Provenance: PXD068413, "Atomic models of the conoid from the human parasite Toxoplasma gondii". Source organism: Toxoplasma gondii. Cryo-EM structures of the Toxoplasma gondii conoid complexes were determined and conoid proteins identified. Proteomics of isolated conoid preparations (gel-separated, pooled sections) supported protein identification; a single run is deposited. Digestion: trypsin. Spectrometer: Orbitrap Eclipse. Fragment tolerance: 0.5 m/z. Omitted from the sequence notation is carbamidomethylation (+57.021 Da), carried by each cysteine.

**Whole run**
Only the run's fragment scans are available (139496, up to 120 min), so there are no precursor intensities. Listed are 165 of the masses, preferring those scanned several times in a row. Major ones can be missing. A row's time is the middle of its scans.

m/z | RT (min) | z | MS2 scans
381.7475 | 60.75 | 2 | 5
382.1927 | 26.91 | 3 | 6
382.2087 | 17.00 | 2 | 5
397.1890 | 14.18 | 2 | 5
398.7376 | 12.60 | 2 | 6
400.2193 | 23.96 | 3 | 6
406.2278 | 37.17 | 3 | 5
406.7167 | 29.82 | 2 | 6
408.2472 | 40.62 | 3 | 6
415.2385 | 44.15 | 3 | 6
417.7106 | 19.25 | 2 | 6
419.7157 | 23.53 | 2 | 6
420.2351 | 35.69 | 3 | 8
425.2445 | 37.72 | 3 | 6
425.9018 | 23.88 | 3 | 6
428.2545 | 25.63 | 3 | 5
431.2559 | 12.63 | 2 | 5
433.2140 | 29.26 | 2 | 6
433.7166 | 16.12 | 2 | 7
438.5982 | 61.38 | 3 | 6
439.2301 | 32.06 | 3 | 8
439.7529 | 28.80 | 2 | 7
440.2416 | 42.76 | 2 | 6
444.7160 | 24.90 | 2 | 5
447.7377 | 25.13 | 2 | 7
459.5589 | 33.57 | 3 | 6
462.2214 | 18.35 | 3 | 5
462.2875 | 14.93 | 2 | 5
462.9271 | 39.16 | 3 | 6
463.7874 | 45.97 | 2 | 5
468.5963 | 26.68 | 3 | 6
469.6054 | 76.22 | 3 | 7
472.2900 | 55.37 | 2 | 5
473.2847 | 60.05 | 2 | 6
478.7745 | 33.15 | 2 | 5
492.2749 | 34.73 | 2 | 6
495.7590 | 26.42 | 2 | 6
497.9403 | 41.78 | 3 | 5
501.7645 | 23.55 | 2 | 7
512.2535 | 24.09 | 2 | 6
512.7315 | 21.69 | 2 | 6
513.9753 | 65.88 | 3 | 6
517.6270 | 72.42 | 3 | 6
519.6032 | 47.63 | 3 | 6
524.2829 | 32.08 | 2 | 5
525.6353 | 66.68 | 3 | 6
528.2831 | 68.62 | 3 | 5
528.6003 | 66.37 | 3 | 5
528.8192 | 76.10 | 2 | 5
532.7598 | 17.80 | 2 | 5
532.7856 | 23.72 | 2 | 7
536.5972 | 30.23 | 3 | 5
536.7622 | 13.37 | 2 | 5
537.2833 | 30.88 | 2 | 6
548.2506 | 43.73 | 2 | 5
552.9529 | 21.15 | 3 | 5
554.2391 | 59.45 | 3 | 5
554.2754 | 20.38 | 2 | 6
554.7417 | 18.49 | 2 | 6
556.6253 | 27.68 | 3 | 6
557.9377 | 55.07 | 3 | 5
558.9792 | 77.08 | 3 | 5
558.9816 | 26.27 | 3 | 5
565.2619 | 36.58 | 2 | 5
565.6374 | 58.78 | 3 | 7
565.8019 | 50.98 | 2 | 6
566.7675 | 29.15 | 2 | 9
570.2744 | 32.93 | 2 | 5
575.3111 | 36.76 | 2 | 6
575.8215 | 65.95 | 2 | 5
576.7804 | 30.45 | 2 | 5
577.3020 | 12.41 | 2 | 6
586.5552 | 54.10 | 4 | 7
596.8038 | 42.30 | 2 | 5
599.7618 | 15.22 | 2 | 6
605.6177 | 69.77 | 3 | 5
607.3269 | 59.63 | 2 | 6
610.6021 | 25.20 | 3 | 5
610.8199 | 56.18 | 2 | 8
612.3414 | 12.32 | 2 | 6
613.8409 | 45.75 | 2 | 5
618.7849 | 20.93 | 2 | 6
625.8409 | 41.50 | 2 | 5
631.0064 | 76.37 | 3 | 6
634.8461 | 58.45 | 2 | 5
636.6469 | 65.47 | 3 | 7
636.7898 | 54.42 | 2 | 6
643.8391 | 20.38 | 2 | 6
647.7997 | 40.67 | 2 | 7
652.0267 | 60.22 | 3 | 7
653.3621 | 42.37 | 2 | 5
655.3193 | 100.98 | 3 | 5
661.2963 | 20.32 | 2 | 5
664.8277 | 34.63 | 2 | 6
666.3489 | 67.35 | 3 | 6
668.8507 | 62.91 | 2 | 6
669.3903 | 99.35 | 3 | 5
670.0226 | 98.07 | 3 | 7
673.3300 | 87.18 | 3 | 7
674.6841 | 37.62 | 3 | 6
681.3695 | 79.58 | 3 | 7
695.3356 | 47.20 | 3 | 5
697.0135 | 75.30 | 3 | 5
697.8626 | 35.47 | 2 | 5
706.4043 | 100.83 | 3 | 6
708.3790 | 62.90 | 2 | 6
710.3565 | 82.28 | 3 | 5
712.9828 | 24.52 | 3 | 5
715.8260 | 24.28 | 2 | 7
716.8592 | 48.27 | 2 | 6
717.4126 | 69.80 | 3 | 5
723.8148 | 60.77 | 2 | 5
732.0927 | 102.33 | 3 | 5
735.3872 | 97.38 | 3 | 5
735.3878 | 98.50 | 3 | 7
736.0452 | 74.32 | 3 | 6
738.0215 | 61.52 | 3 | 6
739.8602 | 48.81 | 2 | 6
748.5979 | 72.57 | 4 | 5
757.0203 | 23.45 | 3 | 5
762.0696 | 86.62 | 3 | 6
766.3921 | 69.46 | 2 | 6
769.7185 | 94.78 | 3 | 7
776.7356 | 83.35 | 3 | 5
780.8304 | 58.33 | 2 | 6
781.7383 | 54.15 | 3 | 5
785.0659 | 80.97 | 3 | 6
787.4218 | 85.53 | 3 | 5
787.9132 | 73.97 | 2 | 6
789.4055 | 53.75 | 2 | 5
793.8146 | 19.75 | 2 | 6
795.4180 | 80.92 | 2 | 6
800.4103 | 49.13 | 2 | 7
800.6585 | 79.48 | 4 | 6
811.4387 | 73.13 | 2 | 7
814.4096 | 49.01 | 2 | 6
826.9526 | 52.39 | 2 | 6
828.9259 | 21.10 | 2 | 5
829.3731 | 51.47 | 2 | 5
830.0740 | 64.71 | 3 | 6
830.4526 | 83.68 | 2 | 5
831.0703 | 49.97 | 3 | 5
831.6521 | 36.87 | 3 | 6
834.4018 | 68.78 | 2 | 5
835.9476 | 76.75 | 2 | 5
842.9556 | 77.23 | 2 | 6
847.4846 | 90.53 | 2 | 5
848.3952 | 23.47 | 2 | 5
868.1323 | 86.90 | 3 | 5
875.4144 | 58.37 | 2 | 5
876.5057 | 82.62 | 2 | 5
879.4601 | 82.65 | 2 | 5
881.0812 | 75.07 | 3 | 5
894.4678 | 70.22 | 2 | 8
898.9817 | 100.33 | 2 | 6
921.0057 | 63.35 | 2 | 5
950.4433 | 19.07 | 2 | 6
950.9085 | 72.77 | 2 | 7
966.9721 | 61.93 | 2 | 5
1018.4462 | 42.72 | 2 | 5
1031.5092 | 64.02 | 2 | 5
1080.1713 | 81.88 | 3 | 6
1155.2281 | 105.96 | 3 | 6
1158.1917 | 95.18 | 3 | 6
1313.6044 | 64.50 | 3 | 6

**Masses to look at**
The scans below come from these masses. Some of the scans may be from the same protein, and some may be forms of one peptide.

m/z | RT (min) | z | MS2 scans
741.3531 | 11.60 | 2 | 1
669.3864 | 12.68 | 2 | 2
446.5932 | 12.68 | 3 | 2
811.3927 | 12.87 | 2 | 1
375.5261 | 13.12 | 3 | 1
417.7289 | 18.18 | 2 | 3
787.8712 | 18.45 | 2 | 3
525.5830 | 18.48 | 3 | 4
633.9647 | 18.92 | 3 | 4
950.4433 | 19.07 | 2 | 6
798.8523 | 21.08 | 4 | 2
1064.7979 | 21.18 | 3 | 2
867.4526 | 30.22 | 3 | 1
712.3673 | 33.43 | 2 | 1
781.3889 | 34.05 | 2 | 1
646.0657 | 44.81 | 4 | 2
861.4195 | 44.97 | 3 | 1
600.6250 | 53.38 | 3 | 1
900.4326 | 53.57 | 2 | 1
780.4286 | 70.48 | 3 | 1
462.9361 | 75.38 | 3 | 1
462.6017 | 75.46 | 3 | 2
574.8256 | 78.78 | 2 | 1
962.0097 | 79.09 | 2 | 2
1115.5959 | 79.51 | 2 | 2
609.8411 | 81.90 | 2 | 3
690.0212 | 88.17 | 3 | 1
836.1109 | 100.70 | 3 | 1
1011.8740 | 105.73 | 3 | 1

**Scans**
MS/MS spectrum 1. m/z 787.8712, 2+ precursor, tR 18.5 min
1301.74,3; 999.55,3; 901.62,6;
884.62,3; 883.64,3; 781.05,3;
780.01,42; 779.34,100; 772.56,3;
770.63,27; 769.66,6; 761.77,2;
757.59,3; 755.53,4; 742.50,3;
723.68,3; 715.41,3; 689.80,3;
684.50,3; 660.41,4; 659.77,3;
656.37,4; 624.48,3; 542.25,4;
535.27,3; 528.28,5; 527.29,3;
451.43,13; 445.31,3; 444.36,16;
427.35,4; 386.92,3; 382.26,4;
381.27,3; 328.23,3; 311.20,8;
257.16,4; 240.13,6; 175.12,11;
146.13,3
Best match: QQAACDEAAADLRR
Match probability: 0.99
Explained peaks: y(1) 175.12 | b(2)-NH3 240.13 | b(2) 257.16 | b(3)-NH3 311.20 | b(3) 328.23 | b(4)-H2O 381.27 | b(4)-NH3 382.26 | y(7)++ 386.92 | y(3)-NH3 427.35 | y(3) 444.36 | y(3) iso1 445.31 | y(8)++ 451.43 | b(5)-NH3 542.25 | y(11)++ 624.48 | b(6)-H2O 656.37 | y(12)++ 659.77 | y(6)-NH3 684.50 | y(7)-NH3 755.53 | y(7) 772.56 | p-H2O++ 779.34 | y(8)-H2O 883.64 | y(8) 901.62

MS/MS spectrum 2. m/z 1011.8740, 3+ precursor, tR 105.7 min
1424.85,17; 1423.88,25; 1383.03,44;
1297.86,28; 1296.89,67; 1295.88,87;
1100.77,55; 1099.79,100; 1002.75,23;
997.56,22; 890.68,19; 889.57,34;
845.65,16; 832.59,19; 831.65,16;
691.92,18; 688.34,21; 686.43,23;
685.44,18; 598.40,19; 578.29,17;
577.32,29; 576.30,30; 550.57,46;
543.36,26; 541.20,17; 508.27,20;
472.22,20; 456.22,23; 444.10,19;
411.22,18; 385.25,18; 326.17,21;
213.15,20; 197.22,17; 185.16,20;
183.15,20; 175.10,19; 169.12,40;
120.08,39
Best match: LVASTAPASSFSGASGFLSPVPLGFSAAAPLR
Match probability: 0.90
Explained peaks: F immonium 120.08 | y(1) 175.10 | a(2) 185.16 | b(2) 213.15 | y(3) 385.25 | y(4) 456.22 | b(5) 472.22 | b(6) 543.36 | y(11)++ 550.57 | y(6) 598.40 | y(7) 685.44 | y(14)++ 691.92 | y(8) 832.59 | y(9) 889.57 | y(9) iso1 890.68 | y(10) 1002.75 | y(11) 1099.79 | y(11) iso1 1100.77 | y(13) 1295.88 | y(13) iso1 1296.89 | y(14) 1383.03

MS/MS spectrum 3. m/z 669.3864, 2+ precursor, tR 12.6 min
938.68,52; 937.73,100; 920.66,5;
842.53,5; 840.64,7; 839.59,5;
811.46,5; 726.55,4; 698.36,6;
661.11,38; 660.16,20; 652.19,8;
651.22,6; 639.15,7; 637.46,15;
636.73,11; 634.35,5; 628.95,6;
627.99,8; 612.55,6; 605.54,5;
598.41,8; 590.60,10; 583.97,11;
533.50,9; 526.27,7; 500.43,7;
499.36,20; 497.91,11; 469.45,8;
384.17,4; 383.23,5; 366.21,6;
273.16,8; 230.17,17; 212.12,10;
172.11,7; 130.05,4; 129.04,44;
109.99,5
Best match: GNTKPNKVPVAGR
Match probability: 0.99
Explained peaks: b(2) 172.11 | b(3) 273.16 | b(4)-H2O 383.23 | y(9)++ 469.45 | y(5) 499.36 | y(5) iso1 500.43 | y(10)++ 533.50 | y(11)++ 583.97 | y(6) 598.41 | y(7) 726.55 | a(8) 811.46 | b(8) 839.59 | y(8) 840.64 | y(9)-NH3 920.66 | y(9) 937.73 | y(9) iso1 938.68

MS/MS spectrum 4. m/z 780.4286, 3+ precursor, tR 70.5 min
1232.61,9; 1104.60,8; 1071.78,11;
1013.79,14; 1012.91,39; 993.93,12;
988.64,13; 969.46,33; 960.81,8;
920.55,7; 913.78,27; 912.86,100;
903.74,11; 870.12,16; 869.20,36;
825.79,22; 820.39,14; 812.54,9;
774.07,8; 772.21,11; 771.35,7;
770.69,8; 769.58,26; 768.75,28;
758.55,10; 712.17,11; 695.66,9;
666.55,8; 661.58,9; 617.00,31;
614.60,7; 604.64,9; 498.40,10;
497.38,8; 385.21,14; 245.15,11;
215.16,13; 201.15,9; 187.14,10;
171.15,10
Best match: SDLSLSSLNTLSGAPQRPAVVAR
Match probability: 0.90
Explained peaks: b(4)-H2O or y(7)++ 385.21 | b(5)-H2O or y(5)-NH3 498.40 | y(12)++ 604.64 | y(13)++ 661.58 | y(14)++ 712.17 | y(15)++ or y(7) 768.75 | y(16)++ 825.79 | y(17)++ 869.20 | y(18)++ or b(18)++ 912.86 | y(19)++ 969.46 | y(20)++ 1012.91 | y(11)-NH3 1104.60

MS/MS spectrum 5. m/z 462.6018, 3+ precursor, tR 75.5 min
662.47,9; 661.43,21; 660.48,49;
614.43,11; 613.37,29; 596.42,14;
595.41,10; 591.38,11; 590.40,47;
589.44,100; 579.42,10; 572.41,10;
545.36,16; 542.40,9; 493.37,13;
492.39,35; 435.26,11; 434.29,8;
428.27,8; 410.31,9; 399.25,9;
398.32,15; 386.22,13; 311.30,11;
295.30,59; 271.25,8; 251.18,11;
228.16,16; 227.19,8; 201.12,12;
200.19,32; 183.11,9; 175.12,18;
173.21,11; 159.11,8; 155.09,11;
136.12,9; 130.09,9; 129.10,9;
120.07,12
Best match: NITVNAIAPGFIR
Match probability: 0.99
Explained peaks: F immonium 120.07 | y(1) 175.12 | a(2) 200.19 | b(2) 228.16 | y(2)-NH3 271.25 | y(5)++ 295.30 | b(4)-H2O 410.31 | b(4) 428.27 | y(3) 435.26 | y(4) 492.39 | y(4) iso1 493.37 | b(5) 542.40 | y(5) 589.44 | y(5) iso1 590.40 | b(6) 613.37 | b(6) iso1 614.43 | y(6) 660.48 | y(6) iso1 661.43

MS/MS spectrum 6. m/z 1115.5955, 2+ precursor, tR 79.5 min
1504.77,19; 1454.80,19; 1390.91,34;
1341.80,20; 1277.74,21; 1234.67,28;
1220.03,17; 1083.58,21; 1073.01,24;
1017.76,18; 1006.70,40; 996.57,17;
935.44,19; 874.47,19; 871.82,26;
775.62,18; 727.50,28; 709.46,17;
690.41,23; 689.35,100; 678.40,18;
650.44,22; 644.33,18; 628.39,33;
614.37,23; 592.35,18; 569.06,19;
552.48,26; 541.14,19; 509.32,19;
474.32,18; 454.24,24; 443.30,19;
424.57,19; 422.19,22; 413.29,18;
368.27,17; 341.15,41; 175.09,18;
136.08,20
Best match: IINISSVIGVGGNPGQANYAASK
Match probability: 0.90
Explained peaks: Y immonium 136.08 | b(3) 341.15 | b(4) 454.24 | b(5) 541.14 | b(6) 628.39 | b(7)-H2O 709.46 | b(7) 727.50 | b(10) 996.57 | y(10) 1006.70 | y(13) 1234.67 | y(15) 1390.91

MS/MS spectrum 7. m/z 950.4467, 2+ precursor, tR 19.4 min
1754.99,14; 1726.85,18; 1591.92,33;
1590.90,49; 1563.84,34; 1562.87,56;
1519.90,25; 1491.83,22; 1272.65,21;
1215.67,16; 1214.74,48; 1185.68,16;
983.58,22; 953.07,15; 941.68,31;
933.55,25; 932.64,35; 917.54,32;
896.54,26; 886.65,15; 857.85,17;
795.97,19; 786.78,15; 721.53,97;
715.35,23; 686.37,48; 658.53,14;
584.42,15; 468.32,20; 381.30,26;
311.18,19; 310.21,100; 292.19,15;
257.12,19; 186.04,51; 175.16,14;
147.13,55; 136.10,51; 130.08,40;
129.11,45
Best match: GQASDARPLSTTSCSAYK
Match probability: 0.99
Explained peaks: y(1)-H2O 129.11 | Y immonium 136.10 | y(1) 147.13 | b(2) 186.04 | b(3) 257.12 | y(2)-H2O 292.19 | y(2) 310.21 | y(3) 381.30 | y(4) 468.32 | b(12)-H2O++ 584.42 | a(7) 658.53 | b(7) 686.37 | y(6) 715.35 | y(13)++ 721.53 | b(16)++ 795.97 | y(16)++ 857.85 | b(9) 896.54 | y(8) 917.54 | p-H2O++ 941.68 | b(10) 983.58 | b(12) 1185.68 | y(11) 1214.74 | y(11) iso1 1215.67 | b(13) 1272.65 | a(15) 1491.83 | b(15) 1519.90 | b(16) 1590.90 | b(16) iso1 1591.92

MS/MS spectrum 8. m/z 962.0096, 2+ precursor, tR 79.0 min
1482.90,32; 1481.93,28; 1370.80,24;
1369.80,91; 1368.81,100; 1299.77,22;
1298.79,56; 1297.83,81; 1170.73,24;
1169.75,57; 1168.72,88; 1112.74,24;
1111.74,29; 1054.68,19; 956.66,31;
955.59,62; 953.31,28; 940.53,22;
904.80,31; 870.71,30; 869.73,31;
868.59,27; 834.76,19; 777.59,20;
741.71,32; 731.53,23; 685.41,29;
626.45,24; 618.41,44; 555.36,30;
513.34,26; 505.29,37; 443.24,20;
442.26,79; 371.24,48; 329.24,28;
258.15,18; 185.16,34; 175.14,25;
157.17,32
Best match: AIADALAEGGVSHLICVAR
Match probability: 0.99
Explained peaks: a(2) 157.17 | y(1) 175.14 | b(2) 185.16 | b(4) 371.24 | b(5) 442.26 | b(5) iso1 443.24 | y(4) 505.29 | b(6) 555.36 | y(5) 618.41 | b(7) 626.45 | y(6) 731.53 | y(14)++ 741.71 | y(16)++ 834.76 | y(7) 868.59 | a(11) 940.53 | p-H2O++ 953.31 | y(8) 955.59 | y(8) iso1 956.66 | y(9) 1054.68 | y(10) 1111.74 | y(10) iso1 1112.74 | y(11) 1168.72 | y(11) iso1 1169.75 | y(12) 1297.83 | y(12) iso1 1298.79 | y(13) 1368.81 | y(13) iso1 1369.80 | y(14) 1481.93 | y(14) iso1 1482.90

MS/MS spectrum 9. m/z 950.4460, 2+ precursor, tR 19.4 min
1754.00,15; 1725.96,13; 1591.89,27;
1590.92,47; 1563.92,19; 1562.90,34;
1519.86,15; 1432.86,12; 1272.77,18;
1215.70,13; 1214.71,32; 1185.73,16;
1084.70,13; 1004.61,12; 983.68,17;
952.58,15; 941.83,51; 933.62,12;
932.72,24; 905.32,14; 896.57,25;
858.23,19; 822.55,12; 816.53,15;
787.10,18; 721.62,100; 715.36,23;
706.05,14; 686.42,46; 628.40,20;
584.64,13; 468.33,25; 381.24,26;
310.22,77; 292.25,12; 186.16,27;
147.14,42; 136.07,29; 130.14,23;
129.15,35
Same precursor as scan 7 and at about the same time. Recurring here: scan 7's y(1), y(2), y(3), y(4), y(6), y(11), y(13)++ and y(16)++.
Best match: GQASDARPLSTTSCSAYK
Match probability: 0.99
Explained peaks: y(1)-H2O 129.15 | Y immonium 136.07 | y(1) 147.14 | b(2) 186.16 | y(2)-H2O 292.25 | y(2) 310.22 | y(3) 381.24 | y(4) 468.33 | y(5) 628.40 | b(7) 686.42 | y(6) 715.36 | y(13)++ 721.62 | b(16)-H2O++ 787.10 | y(7) 816.53 | y(15)++ 822.55 | y(16)++ 858.23 | b(9) 896.57 | p-H2O++ 941.83 | b(10) 983.68 | y(9) 1004.61 | b(11) 1084.70 | b(12) 1185.73 | y(11) 1214.71 | y(11) iso1 1215.70 | b(13) 1272.77 | b(14) 1432.86 | b(15) 1519.86 | b(16) 1590.92 | b(16) iso1 1591.89 | b(17) 1754.00

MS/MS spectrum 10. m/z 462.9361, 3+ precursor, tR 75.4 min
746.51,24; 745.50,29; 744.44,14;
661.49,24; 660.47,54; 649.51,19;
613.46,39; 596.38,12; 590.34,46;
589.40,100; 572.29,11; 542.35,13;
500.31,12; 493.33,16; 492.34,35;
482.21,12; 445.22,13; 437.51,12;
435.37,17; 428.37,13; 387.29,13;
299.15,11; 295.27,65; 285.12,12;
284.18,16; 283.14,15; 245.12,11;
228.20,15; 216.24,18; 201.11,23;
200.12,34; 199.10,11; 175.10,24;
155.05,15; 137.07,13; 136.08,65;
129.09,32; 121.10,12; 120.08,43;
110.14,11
Best match: NITVNAIAPGFIR via the M+1 peak
Match probability: 0.99
Explained peaks: F immonium 120.08 | y(1) 175.10 | a(2) 200.12 | b(2) 228.20 | y(5)++ 295.27 | y(7)++ 387.29 | b(4) 428.37 | y(3) 435.37 | y(4) 492.34 | b(5) 542.35 | y(5) 589.40 | y(5) iso1 590.34 | b(6) 613.46 | y(6) 660.47 | y(6) iso1 661.49

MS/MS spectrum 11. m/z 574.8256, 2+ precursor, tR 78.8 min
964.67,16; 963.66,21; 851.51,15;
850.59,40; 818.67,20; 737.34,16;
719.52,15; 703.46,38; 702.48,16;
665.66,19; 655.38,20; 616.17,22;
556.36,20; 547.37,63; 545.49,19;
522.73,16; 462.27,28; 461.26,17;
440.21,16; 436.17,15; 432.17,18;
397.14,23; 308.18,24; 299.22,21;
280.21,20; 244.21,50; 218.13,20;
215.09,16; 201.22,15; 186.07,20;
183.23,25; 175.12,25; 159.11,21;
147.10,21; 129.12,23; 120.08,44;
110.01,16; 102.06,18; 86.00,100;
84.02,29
Best match: NALFSALGLSR
Match probability: 0.99
Explained peaks: L/I immonium 86.00 | F immonium 120.08 | y(1) 175.12 | b(2) 186.07 | y(2)-H2O 244.21 | b(3) 299.22 | y(4) 432.17 | y(5) 545.49 | y(6) 616.17 | y(7) 703.46 | y(8) 850.59 | y(8) iso1 851.51 | y(9) 963.66 | y(9) iso1 964.67

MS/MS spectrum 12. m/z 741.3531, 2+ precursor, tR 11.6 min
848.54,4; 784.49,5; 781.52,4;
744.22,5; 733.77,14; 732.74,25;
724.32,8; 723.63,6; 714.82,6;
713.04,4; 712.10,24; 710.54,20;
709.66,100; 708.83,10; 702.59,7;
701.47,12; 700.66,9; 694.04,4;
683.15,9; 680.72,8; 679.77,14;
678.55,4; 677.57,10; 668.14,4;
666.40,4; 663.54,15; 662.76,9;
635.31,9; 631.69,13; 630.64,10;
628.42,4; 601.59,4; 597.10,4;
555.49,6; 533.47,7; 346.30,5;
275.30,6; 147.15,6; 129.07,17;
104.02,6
Best match: SAMTDKM[Oxidation]PEEAKK
Match probability: 0.90
Not ruled out: SAM[Oxidation]TDKMPEEAKK (prob. 0.05)
The fragments leave the site open.
Explained peaks, assuming the first: M immonium 104.02 | y(1)-H2O 129.07 | y(1) 147.15 | y(2) 275.30 | y(3) 346.30 | y(10)++ 597.10 | y(11)++ 662.76 | y(6) 701.47 | y(6) iso1 702.59 | b(7) 781.52 | y(7) 848.54

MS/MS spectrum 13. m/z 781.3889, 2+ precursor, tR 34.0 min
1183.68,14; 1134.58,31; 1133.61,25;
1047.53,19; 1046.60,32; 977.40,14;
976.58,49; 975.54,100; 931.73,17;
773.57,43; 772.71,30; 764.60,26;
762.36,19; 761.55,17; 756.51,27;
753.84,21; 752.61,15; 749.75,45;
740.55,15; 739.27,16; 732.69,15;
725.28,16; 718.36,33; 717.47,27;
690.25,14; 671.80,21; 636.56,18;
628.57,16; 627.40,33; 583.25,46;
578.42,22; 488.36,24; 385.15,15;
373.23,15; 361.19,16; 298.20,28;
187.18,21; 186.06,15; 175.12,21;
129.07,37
Best match: ITTLSAPTSGEAEER
Match probability: 0.90
Explained peaks: y(1) 175.12 | a(2) 187.18 | b(3)-H2O 298.20 | a(5) or y(9)++ 488.36 | y(6) 690.25 | y(14)++ 725.28 | p-H2O++ 772.71 | y(9) 975.54 | y(9) iso1 976.58 | y(10) 1046.60 | y(10) iso1 1047.53 | y(11) 1133.61

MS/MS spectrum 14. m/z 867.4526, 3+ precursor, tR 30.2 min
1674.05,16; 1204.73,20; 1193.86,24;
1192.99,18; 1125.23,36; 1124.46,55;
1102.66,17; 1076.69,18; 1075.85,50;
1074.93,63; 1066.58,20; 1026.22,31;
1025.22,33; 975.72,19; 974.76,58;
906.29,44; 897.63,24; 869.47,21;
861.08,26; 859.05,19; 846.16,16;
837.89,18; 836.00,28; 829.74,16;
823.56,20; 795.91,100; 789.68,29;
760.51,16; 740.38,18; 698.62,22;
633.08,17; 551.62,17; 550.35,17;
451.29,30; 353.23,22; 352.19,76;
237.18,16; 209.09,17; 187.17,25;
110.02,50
Best match: unknown

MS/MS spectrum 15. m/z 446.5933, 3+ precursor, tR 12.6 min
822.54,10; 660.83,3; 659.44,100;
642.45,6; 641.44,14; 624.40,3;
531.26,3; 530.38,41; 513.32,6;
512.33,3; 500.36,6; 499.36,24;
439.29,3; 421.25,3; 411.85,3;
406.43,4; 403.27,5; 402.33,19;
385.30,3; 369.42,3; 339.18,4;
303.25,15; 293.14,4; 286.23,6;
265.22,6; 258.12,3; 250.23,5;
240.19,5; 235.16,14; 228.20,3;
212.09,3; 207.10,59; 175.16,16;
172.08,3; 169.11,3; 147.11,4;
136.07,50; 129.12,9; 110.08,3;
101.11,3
Best match: GNTKPNKVPVAGR
Match probability: 0.98
Explained peaks: b(2) 172.08 | y(1) 175.16 | y(3)-NH3 286.23 | y(3) 303.25 | y(4)-NH3 385.30 | y(4) 402.33 | y(4) iso1 403.27 | y(5) 499.36 | y(5) iso1 500.36 | b(8)-NH3 822.54

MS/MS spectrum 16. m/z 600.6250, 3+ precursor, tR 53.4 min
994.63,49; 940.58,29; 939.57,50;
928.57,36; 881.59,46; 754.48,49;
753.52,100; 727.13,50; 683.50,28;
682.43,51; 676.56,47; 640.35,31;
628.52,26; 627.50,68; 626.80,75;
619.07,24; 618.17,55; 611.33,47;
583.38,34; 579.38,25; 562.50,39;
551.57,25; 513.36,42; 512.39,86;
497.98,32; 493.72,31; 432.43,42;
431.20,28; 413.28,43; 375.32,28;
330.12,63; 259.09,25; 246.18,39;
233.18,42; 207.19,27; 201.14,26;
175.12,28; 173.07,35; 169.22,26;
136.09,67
Best match: EAM[Oxidation]TVEELQAAVHEAR
Match probability: 0.99
Explained peaks: a(2) 173.07 | y(1) 175.12 | b(2) 201.14 | y(2) 246.18 | y(3) 375.32 | b(4)-H2O 431.20 | y(9)++ 497.98 | y(4) 512.39 | y(10)++ 562.50 | y(5) 611.33 | y(11)++ 626.80 | y(12)++ 676.56 | y(6) 682.43 | y(6) iso1 683.50 | y(13)++ 727.13 | y(7) 753.52 | y(7) iso1 754.48 | y(8) 881.59 | y(9) 994.63

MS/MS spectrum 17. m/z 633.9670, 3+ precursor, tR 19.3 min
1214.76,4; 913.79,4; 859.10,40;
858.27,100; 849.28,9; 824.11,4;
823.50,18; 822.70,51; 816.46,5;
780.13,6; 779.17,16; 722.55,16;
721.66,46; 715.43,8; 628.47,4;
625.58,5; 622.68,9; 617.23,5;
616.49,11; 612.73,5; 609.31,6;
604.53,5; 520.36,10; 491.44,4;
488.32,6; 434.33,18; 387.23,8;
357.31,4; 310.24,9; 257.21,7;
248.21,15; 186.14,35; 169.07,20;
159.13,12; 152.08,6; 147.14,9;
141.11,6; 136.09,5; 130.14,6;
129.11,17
Same neutral mass as scan 7, in a different charge state and at about the same time. Shared peaks include that scan's b(2), b(3), y(1), y(2), y(6), y(11), y(13)++ and y(16)++.
Best match: GQASDARPLSTTSCSAYK
Match probability: 0.99
Explained peaks: y(1)-H2O or b(3)++ 129.11 | Y immonium 136.09 | y(1) 147.14 | b(2)-NH3 169.07 | b(2) 186.14 | b(3) 257.21 | y(2) 310.24 | y(6) 715.43 | y(13)++ 721.66 | y(14)++ 779.17 | y(7) 816.46 | y(15)++ 822.70 | y(16)-H2O++ or y(16)-NH3++ 849.28 | y(16)++ 858.27 | y(11) 1214.76

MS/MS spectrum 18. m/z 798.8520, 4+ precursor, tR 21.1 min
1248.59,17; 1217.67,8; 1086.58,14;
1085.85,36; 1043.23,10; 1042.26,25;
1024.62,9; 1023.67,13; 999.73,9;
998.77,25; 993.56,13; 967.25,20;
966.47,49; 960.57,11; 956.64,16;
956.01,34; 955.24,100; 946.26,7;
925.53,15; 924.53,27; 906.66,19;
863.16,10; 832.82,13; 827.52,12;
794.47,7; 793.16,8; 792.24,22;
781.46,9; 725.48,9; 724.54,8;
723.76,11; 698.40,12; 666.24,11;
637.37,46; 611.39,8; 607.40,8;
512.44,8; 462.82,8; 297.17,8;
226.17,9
Best match: APQPGCSPEVSSSPSAAHEVSHGGSANACNSR
Match probability: 0.99
Explained peaks: b(3) 297.17 | b(9)++ 462.82 | b(10)++ 512.44 | y(5) 607.40 | b(6) 611.39 | y(19)+++ 637.37 | y(20)+++ 666.24 | b(7) 698.40 | y(15)++ 792.24 | y(16)++ 827.52 | y(25)+++ 832.82 | y(17)++ or b(27)+++ 863.16 | y(18)++ 906.66 | b(9) 924.53 | b(9) iso1 925.53 | y(19)-H2O++ 946.26 | y(19)++ 955.24 | y(29)+++ 966.47 | y(10) 993.56 | y(20)++ 998.77 | y(21)++ 1042.26 | y(22)++ 1085.85 | y(12) 1217.67

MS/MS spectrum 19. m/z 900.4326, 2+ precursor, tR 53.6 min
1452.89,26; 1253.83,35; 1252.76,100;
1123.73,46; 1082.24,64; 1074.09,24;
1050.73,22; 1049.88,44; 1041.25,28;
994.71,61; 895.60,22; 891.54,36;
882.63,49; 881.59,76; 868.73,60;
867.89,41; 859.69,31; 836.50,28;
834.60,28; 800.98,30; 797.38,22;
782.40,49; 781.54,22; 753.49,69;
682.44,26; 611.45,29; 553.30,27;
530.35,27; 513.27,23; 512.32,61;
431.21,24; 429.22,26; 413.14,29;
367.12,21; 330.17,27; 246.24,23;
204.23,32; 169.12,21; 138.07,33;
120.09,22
The same neutral mass as scan 16, in a different charge state and at about the same time. Shared peaks include scan 16's y(2), y(4), y(5), y(6), y(7), y(8) and y(9).
Best match: EAM[Oxidation]TVEELQAAVHEAR
Match probability: 0.99
Explained peaks: y(2) 246.24 | b(3)-H2O 330.17 | b(4)-H2O 431.21 | y(4) 512.32 | y(4) iso1 513.27 | b(5)-H2O 530.35 | y(5) 611.45 | y(6) 682.44 | y(7) 753.49 | y(8) 881.59 | y(8) iso1 882.63 | p-H2O++ 891.54 | y(9) 994.71 | y(10) 1123.73 | y(11) 1252.76 | y(11) iso1 1253.83 | y(13) 1452.89

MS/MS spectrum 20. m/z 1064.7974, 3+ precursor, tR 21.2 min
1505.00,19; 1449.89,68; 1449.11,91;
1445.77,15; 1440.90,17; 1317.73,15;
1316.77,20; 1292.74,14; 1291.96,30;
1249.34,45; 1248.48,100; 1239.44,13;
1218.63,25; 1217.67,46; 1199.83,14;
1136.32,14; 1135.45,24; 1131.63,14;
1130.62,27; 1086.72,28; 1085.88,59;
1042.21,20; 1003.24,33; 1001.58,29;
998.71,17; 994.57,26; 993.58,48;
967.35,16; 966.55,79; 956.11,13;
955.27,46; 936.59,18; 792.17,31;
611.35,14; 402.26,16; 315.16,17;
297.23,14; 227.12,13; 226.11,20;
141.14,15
The same neutral mass as scan 18, at another charge and at about the same time. The peaks in common include scan 18's y(10), y(12), y(15)++, y(19)++, y(20)++, y(21)++, y(22)++ and y(29)+++.
Best match: APQPGCSPEVSSSPSAAHEVSHGGSANACNSR
Match probability: 0.99
Explained peaks: a(2) 141.14 | b(3) 297.23 | b(6) 611.35 | y(15)++ 792.17 | y(9) 936.59 | y(19)++ 955.27 | y(29)+++ 966.55 | y(10) 993.58 | y(10) iso1 994.57 | y(20)++ 998.71 | y(21)++ 1042.21 | y(22)++ 1085.88 | y(11) 1130.62 | y(11) iso1 1131.63 | y(23)++ 1135.45 | y(24)++ 1199.83 | y(12) 1217.67 | y(12) iso1 1218.63 | y(25)++ 1248.48 | y(26)++ 1291.96 | y(13) 1316.77 | y(13) iso1 1317.73 | y(14) 1445.77 | y(29)++ 1449.11

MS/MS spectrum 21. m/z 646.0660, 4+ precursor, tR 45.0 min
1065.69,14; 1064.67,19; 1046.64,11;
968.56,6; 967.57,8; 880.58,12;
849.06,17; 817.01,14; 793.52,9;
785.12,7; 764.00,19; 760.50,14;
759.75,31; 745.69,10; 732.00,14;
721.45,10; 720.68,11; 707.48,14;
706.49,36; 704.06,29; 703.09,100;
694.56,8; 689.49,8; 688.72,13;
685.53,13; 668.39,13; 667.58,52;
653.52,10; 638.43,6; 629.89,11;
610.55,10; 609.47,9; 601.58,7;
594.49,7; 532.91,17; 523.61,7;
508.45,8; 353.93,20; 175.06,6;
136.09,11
Best match: SIQAHGDGSAHSANALPSSSPSSFLR
Match probability: 0.90
Explained peaks: y(1) 175.06 | y(6)++ 353.93 | y(10)++ 532.91 | b(6) 594.49 | b(13)-H2O++ 601.58 | y(5) 609.47 | b(13)++ 610.55 | b(14)++ 667.58 | b(15)++ 703.09 | y(6) 706.49 | y(6) iso1 707.48 | b(16)++ 759.75 | y(7) 793.52 | y(8) 880.58 | y(9) 967.57 | y(9) iso1 968.56 | y(10)-H2O 1046.64 | y(10) 1064.67 | y(10) iso1 1065.69

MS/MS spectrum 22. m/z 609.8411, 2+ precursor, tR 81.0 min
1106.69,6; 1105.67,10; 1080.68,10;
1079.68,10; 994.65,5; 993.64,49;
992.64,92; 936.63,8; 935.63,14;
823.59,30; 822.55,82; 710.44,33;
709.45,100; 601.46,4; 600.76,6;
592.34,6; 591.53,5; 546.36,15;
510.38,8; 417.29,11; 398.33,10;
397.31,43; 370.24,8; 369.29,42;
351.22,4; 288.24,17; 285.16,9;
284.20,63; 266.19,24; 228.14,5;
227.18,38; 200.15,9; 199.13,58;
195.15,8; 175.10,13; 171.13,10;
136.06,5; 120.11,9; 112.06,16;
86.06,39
Best match: LLGLTENPYAK
Match probability: 0.99
Explained peaks: Y immonium 136.06 | a(2) 199.13 | b(2) 227.18 | b(3)-H2O 266.19 | b(3) 284.20 | a(4) 369.29 | b(4) 397.31 | b(4) iso1 398.33 | y(5) 592.34 | p-H2O++ 600.76 | y(7) 822.55 | y(7) iso1 823.59 | y(8) 935.63 | y(8) iso1 936.63 | y(9) 992.64 | y(9) iso1 993.64 | y(10) 1105.67 | y(10) iso1 1106.69

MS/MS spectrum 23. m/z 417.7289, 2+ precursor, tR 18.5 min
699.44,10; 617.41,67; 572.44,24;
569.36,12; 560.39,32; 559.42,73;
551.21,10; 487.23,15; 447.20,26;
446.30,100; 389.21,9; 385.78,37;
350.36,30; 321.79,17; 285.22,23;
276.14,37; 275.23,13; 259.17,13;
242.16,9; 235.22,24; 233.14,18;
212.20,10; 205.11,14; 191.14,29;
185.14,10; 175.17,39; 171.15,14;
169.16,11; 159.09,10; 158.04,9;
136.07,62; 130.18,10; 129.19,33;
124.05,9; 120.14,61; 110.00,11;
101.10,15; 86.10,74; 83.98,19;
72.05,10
Best match: AGM[Oxidation]IGLTR
Match probability: 0.99
Explained peaks: L/I immonium 86.10 | a(2) 101.10 | b(2) 129.19 | y(1) 175.17 | y(2)-NH3 or b(3)-NH3 259.17 | b(3) or y(2) 276.14 | b(4) or y(3) 389.21 | y(4) 446.30 | y(4) iso1 447.20 | y(5) 559.42 | y(5) iso1 560.39

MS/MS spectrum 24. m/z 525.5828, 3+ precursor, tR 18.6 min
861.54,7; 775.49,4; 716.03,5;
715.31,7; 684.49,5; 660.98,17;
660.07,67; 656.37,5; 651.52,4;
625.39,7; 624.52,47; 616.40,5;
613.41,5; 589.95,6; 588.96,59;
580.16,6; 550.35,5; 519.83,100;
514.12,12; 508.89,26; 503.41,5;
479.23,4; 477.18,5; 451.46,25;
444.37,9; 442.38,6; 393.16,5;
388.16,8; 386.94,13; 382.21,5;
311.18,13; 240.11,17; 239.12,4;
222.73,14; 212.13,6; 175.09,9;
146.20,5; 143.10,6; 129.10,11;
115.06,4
The same neutral mass as scan 1, at another charge and at about the same time. The peaks in common include that scan's y(1), y(3), y(7)++, y(8)++, y(11)++ and y(12)++.
Best match: QQAACDEAAADLRR
Match probability: 0.99
Explained peaks: b(2)++ 129.10 | y(1) 175.09 | y(3)++ 222.73 | b(2)-H2O 239.12 | b(2)-NH3 240.11 | b(3)-NH3 311.18 | b(4)-NH3 382.21 | y(7)++ 386.94 | y(3) 444.37 | y(8)++ 451.46 | y(9)++ or b(10)++ 508.89 | p-H2O+++ 519.83 | y(10)++ 588.96 | y(5)-NH3 613.41 | y(11)++ 624.52 | b(6)-H2O 656.37 | y(12)++ 660.07

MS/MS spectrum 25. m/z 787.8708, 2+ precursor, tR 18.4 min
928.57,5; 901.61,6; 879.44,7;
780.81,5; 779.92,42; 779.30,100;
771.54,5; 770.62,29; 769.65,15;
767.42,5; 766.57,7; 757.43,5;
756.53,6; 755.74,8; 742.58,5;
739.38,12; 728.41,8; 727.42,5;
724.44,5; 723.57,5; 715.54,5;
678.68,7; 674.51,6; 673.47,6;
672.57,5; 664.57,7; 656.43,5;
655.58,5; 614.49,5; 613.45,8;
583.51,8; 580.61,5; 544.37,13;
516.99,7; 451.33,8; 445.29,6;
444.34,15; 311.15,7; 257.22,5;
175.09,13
Same neutral mass as scan 24, at another charge and at about the same time. Shared peaks include that scan's y(1), y(3) and y(8)++.
Best match: QQAACDEAAADLRR
Match probability: 0.90
Explained peaks: y(1) 175.09 | b(2) 257.22 | b(3)-NH3 311.15 | y(3) 444.34 | y(3) iso1 445.29 | y(8)++ 451.33 | y(5)-NH3 613.45 | b(6) 674.51 | p-H2O++ 779.30 | y(8) 901.61

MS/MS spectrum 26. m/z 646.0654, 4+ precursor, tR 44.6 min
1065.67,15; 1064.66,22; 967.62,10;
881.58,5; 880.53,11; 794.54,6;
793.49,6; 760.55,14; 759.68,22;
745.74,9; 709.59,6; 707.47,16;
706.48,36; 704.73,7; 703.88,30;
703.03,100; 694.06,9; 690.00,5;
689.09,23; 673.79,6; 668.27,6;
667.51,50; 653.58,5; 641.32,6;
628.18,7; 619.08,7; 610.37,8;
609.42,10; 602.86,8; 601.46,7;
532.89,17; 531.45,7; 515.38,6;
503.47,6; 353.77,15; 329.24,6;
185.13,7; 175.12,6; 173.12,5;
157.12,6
Same precursor as scan 21 and at about the same time. Recurring here: that scan's y(5), y(6), y(6)++, y(7), y(8), y(9), y(10) and y(10)++.
Best match: SIQAHGDGSAHSANALPSSSPSSFLR
Match probability: 0.99
Explained peaks: y(1)-H2O 157.12 | a(2) 173.12 | y(1) 175.12 | b(3) 329.24 | y(6)++ 353.77 | b(11)++ 531.45 | y(10)++ 532.89 | b(13)-H2O++ 601.46 | y(5) 609.42 | b(14)++ 667.51 | b(15)-H2O++ 694.06 | b(15)++ 703.03 | y(6) 706.48 | y(6) iso1 707.47 | b(16)++ 759.68 | y(7) 793.49 | y(8) 880.53 | y(8) iso1 881.58 | y(9) 967.62 | y(10) 1064.66 | y(10) iso1 1065.67

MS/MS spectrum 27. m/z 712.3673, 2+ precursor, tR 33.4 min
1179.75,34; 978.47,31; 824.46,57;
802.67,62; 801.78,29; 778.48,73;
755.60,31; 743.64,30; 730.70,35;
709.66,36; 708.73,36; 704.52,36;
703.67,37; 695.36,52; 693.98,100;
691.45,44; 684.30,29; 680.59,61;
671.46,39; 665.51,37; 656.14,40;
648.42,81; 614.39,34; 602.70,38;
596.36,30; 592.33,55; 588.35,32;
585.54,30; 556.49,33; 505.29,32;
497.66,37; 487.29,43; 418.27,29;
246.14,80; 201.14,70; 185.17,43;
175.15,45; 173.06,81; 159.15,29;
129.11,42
Best match: SLASSSLSVSSPSSK
Match probability: 0.99
Explained peaks: y(1)-H2O 129.11 | a(2) 173.06 | b(2) 201.14 | y(4) 418.27 | y(5) 505.29 | y(6) 592.33 | y(7) 691.45 | p-H2O++ 703.67 | y(8) 778.48 | y(10) 978.47

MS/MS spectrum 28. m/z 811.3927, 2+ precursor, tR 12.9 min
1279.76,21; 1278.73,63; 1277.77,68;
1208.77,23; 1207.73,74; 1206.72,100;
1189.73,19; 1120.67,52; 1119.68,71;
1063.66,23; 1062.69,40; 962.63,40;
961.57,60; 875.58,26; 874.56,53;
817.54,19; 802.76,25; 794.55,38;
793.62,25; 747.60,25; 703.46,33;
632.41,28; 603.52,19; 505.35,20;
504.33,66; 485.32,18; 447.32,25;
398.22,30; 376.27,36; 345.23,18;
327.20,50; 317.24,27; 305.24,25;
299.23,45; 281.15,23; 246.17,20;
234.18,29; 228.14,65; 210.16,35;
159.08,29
Best match: GTSVASGTSGNAQGAAASK
Match probability: 0.99
Explained peaks: b(2) 159.08 | b(3)-H2O 228.14 | y(2) 234.18 | b(3) 246.17 | y(3) 305.24 | a(4) 317.24 | b(4)-H2O 327.20 | b(4) 345.23 | y(4) 376.27 | b(5)-H2O 398.22 | y(5) 447.32 | b(6)-H2O 485.32 | y(6) 504.33 | y(6) iso1 505.35 | y(7) 632.41 | y(8) 703.46 | p-H2O++ 802.76 | y(9) 817.54 | y(10) 874.56 | y(10) iso1 875.58 | y(11) 961.57 | y(11) iso1 962.63 | y(12) 1062.69 | y(12) iso1 1063.66 | y(13) 1119.68 | y(13) iso1 1120.67 | y(14)-NH3 1189.73 | y(14) 1206.72 | y(14) iso1 1207.73 | y(15) 1277.77 | y(15) iso1 1278.73

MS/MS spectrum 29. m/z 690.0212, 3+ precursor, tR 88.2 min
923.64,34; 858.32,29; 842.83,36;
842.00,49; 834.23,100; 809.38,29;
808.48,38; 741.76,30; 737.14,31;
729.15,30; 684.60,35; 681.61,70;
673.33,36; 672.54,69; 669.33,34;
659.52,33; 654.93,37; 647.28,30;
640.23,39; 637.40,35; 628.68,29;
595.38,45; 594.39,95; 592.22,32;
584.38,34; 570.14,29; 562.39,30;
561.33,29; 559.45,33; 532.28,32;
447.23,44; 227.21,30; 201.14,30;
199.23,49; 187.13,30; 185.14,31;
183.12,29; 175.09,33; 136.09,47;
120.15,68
Best match: LLNAFQAAAASSDTLFSNAR
Match probability: 0.90
Explained peaks: F immonium 120.15 | y(1) 175.09 | a(2) 199.23 | b(2) 227.21 | y(4) 447.23 | b(5) 559.45 | y(5) 594.39 | y(5) iso1 595.38 | b(14)-H2O++ 672.54 | b(14)++ 681.61 | b(15)-H2O++ 729.15 | y(7) 808.48 | y(8) 923.64

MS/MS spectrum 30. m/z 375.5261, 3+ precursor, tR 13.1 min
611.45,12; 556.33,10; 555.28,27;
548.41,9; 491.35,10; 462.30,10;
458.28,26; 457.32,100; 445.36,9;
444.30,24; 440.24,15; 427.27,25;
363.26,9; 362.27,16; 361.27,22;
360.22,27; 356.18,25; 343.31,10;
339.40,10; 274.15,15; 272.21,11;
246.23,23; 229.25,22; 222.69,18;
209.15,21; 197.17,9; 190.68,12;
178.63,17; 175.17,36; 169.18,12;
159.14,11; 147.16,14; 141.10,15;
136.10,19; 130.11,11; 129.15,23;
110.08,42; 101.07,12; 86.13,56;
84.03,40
Best match: HAM[Oxidation]AQIPANR
Match probability: 0.99
Explained peaks: L/I immonium 86.13 | H immonium 110.08 | y(1) 175.17 | b(3)++ 178.63 | b(2) 209.15 | y(4)++ 229.25 | y(2)-NH3 272.21 | b(3) 356.18 | y(3) 360.22 | b(4) 427.27 | y(4)-NH3 440.24 | y(4) 457.32 | y(4) iso1 458.28 | b(5) 555.28 | b(5) iso1 556.33

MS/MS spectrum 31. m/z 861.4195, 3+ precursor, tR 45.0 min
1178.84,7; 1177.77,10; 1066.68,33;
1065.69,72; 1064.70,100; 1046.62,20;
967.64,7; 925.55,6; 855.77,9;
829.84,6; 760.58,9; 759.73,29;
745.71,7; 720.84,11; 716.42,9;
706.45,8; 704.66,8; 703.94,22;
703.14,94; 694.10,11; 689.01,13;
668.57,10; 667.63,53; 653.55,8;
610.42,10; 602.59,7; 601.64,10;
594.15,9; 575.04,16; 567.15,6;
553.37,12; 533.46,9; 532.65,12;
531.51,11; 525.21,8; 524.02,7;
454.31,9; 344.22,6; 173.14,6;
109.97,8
Best match: SIQAHGDGSAHSANALPSSSPSSFLR via the M+1 peak
Match probability: 0.90
Explained peaks: H immonium 109.97 | a(2) 173.14 | b(11)++ 531.51 | y(16)+++ 553.37 | b(12)++ 575.04 | b(13)-H2O++ 601.64 | b(13)++ 610.42 | b(14)++ 667.63 | b(15)-H2O++ 694.10 | b(15)++ 703.14 | y(6) 706.45 | b(16)++ 759.73 | y(16)++ 829.84 | y(9) 967.64 | y(10)-H2O 1046.62 | y(10) 1064.70 | y(10) iso1 1065.69 | y(11) 1177.77 | y(11) iso1 1178.84

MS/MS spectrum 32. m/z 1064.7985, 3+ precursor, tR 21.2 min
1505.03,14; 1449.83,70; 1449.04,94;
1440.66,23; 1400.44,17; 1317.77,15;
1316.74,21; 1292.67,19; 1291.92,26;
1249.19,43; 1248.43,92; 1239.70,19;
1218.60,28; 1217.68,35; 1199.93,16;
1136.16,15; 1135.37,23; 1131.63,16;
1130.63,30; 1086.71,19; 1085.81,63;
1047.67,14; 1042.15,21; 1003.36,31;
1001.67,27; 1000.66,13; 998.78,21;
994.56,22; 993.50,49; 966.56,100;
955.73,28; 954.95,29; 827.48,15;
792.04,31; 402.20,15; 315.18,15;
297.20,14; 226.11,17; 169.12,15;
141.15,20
The same precursor as scan 20 and at about the same time. Shared peaks include scan 20's y(21)++, y(22)++, y(23)++, y(24)++, y(25)++, y(26)++, y(29)++ and y(29)+++.
Best match: APQPGCSPEVSSSPSAAHEVSHGGSANACNSR
Match probability: 0.99
Explained peaks: a(2) 141.15 | b(2) 169.12 | b(3) 297.20 | y(15)++ 792.04 | y(16)++ 827.48 | y(19)++ 954.95 | y(29)+++ 966.56 | y(10) 993.50 | y(10) iso1 994.56 | y(20)++ 998.78 | y(21)++ 1042.15 | y(22)++ 1085.81 | y(11) 1130.63 | y(11) iso1 1131.63 | y(23)++ 1135.37 | y(24)++ 1199.93 | y(12) 1217.68 | y(12) iso1 1218.60 | y(25)++ 1248.43 | y(26)++ 1291.92 | y(13) 1316.74 | y(13) iso1 1317.77 | y(28)++ or b(29)-H2O++ 1400.44 | y(29)++ 1449.04

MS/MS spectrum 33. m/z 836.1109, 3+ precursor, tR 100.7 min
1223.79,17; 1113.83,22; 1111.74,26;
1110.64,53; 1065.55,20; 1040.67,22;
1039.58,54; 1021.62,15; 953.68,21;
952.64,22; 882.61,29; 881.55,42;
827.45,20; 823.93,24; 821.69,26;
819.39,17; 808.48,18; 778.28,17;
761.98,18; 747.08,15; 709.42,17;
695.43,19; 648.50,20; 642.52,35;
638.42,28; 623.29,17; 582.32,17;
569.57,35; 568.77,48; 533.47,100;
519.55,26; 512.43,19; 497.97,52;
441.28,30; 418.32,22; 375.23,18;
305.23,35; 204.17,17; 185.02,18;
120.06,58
Best match: LGEPKDVAALAAFLASDQAGYITGK
Match probability: 0.99
Explained peaks: F immonium 120.06 | y(2) 204.17 | y(3) 305.23 | y(4) 418.32 | b(9)++ 441.28 | b(10)++ 497.97 | b(11)++ 533.47 | b(12)++ 568.77 | b(6)-NH3 623.29 | y(6) 638.42 | b(13)++ 642.52 | y(7) 709.42 | b(16)++ 778.28 | b(9) 881.55 | b(9) iso1 882.61 | y(9) 952.64 | y(10)-H2O 1021.62 | y(10) 1039.58 | y(10) iso1 1040.67 | b(11) 1065.55 | y(11) 1110.64 | y(11) iso1 1111.74 | y(12) 1223.79

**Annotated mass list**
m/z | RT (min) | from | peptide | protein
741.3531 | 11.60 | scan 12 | SAMTDKM[Oxidation]PEEAKK (site uncertain) | 3-oxoacyl-[acyl-carrier-protein] reductase (A0A7J6JU87)
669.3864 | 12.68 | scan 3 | GNTKPNKVPVAGR | Uncharacterized protein (S8EQQ8)
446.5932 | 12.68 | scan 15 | GNTKPNKVPVAGR | Uncharacterized protein (S8EQQ8)
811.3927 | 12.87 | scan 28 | GTSVASGTSGNAQGAAASK | Uncharacterized protein (S8EQQ8)
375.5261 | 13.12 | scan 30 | HAM[Oxidation]AQIPANR | 3-oxoacyl-[acyl-carrier-protein] reductase (A0A7J6JU87)
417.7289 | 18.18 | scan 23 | AGM[Oxidation]IGLTR | 3-oxoacyl-[acyl-carrier-protein] reductase (A0A7J6JU87)
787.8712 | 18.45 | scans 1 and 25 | QQAACDEAAADLRR | 3-oxoacyl-[acyl-carrier-protein] reductase (A0A7J6JU87)
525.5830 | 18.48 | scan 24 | QQAACDEAAADLRR | 3-oxoacyl-[acyl-carrier-protein] reductase (A0A7J6JU87)
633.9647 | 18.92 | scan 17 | GQASDARPLSTTSCSAYK | 3-oxoacyl-[acyl-carrier-protein] reductase (A0A7J6JU87)
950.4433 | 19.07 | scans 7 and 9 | GQASDARPLSTTSCSAYK | 3-oxoacyl-[acyl-carrier-protein] reductase (A0A7J6JU87)
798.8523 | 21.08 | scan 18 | APQPGCSPEVSSSPSAAHEVSHGGSANACNSR | Uncharacterized protein (S8EQQ8)
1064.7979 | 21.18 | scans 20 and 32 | APQPGCSPEVSSSPSAAHEVSHGGSANACNSR | Uncharacterized protein (S8EQQ8)
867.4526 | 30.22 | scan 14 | unassigned | -
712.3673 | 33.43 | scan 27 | SLASSSLSVSSPSSK | Uncharacterized protein (S8GUV7)
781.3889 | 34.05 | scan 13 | ITTLSAPTSGEAEER | Uncharacterized protein (S8GUV7)
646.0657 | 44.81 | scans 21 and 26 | SIQAHGDGSAHSANALPSSSPSSFLR | 3-oxoacyl-[acyl-carrier-protein] reductase (A0A7J6JU87)
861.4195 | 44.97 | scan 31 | SIQAHGDGSAHSANALPSSSPSSFLR via the M+1 peak | 3-oxoacyl-[acyl-carrier-protein] reductase (A0A7J6JU87)
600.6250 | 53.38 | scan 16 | EAM[Oxidation]TVEELQAAVHEAR | Uncharacterized protein (S8EQQ8)
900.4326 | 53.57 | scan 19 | EAM[Oxidation]TVEELQAAVHEAR | Uncharacterized protein (S8EQQ8)
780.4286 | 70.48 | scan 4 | SDLSLSSLNTLSGAPQRPAVVAR | Uncharacterized protein (S8GUV7)
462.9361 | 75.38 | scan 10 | NITVNAIAPGFIR via the M+1 peak | 3-oxoacyl-[acyl-carrier-protein] reductase (A0A7J6JU87)
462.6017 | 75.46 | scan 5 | NITVNAIAPGFIR | 3-oxoacyl-[acyl-carrier-protein] reductase (A0A7J6JU87)
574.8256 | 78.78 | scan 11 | NALFSALGLSR | Uncharacterized protein (S8GUV7)
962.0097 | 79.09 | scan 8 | AIADALAEGGVSHLICVAR | 3-oxoacyl-[acyl-carrier-protein] reductase (A0A7J6JU87)
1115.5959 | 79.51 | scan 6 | IINISSVIGVGGNPGQANYAASK | 3-oxoacyl-[acyl-carrier-protein] reductase (A0A7J6JU87)
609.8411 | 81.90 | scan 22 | LLGLTENPYAK | Armadillo/beta-catenin family repeat-containing protein (A0A125YN22)
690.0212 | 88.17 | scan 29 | LLNAFQAAAASSDTLFSNAR | Uncharacterized protein (S8GUV7)
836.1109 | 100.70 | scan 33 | LGEPKDVAALAAFLASDQAGYITGK | 3-oxoacyl-[acyl-carrier-protein] reductase (A0A7J6JU87)
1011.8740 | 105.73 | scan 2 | LVASTAPASSFSGASGFLSPVPLGFSAAAPLR | 3-oxoacyl-[acyl-carrier-protein] reductase (A0A7J6JU87)

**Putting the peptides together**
- Scans 1, 2, 5, 6, 7, 8, 9, 10, 12, 17, 21, 23, 24, 25, 26, 30, 31 and 33: 11 peptides of 3-oxoacyl-[acyl-carrier-protein] reductase (TGRH88_059750, A0A7J6JU87). These scans cover residues 38-69, 75-118, 146-178, 263-293 and 303-363 of its 376 residues.
- Scans 3, 15, 16, 18, 19, 20, 28 and 32: 4 peptides of Uncharacterized protein (TGME49_307810, S8EQQ8). These scans cover residues 66-84, 202-233, 297-309 and 380-395 of its 423 residues.
- Scans 4, 11, 13, 27 and 29: 5 peptides of Uncharacterized protein (TGME49_208400, S8GUV7). These scans cover residues 262-276, 1079-1098, 1185-1207, 1674-1684 and 1998-2012 of its 2067 residues.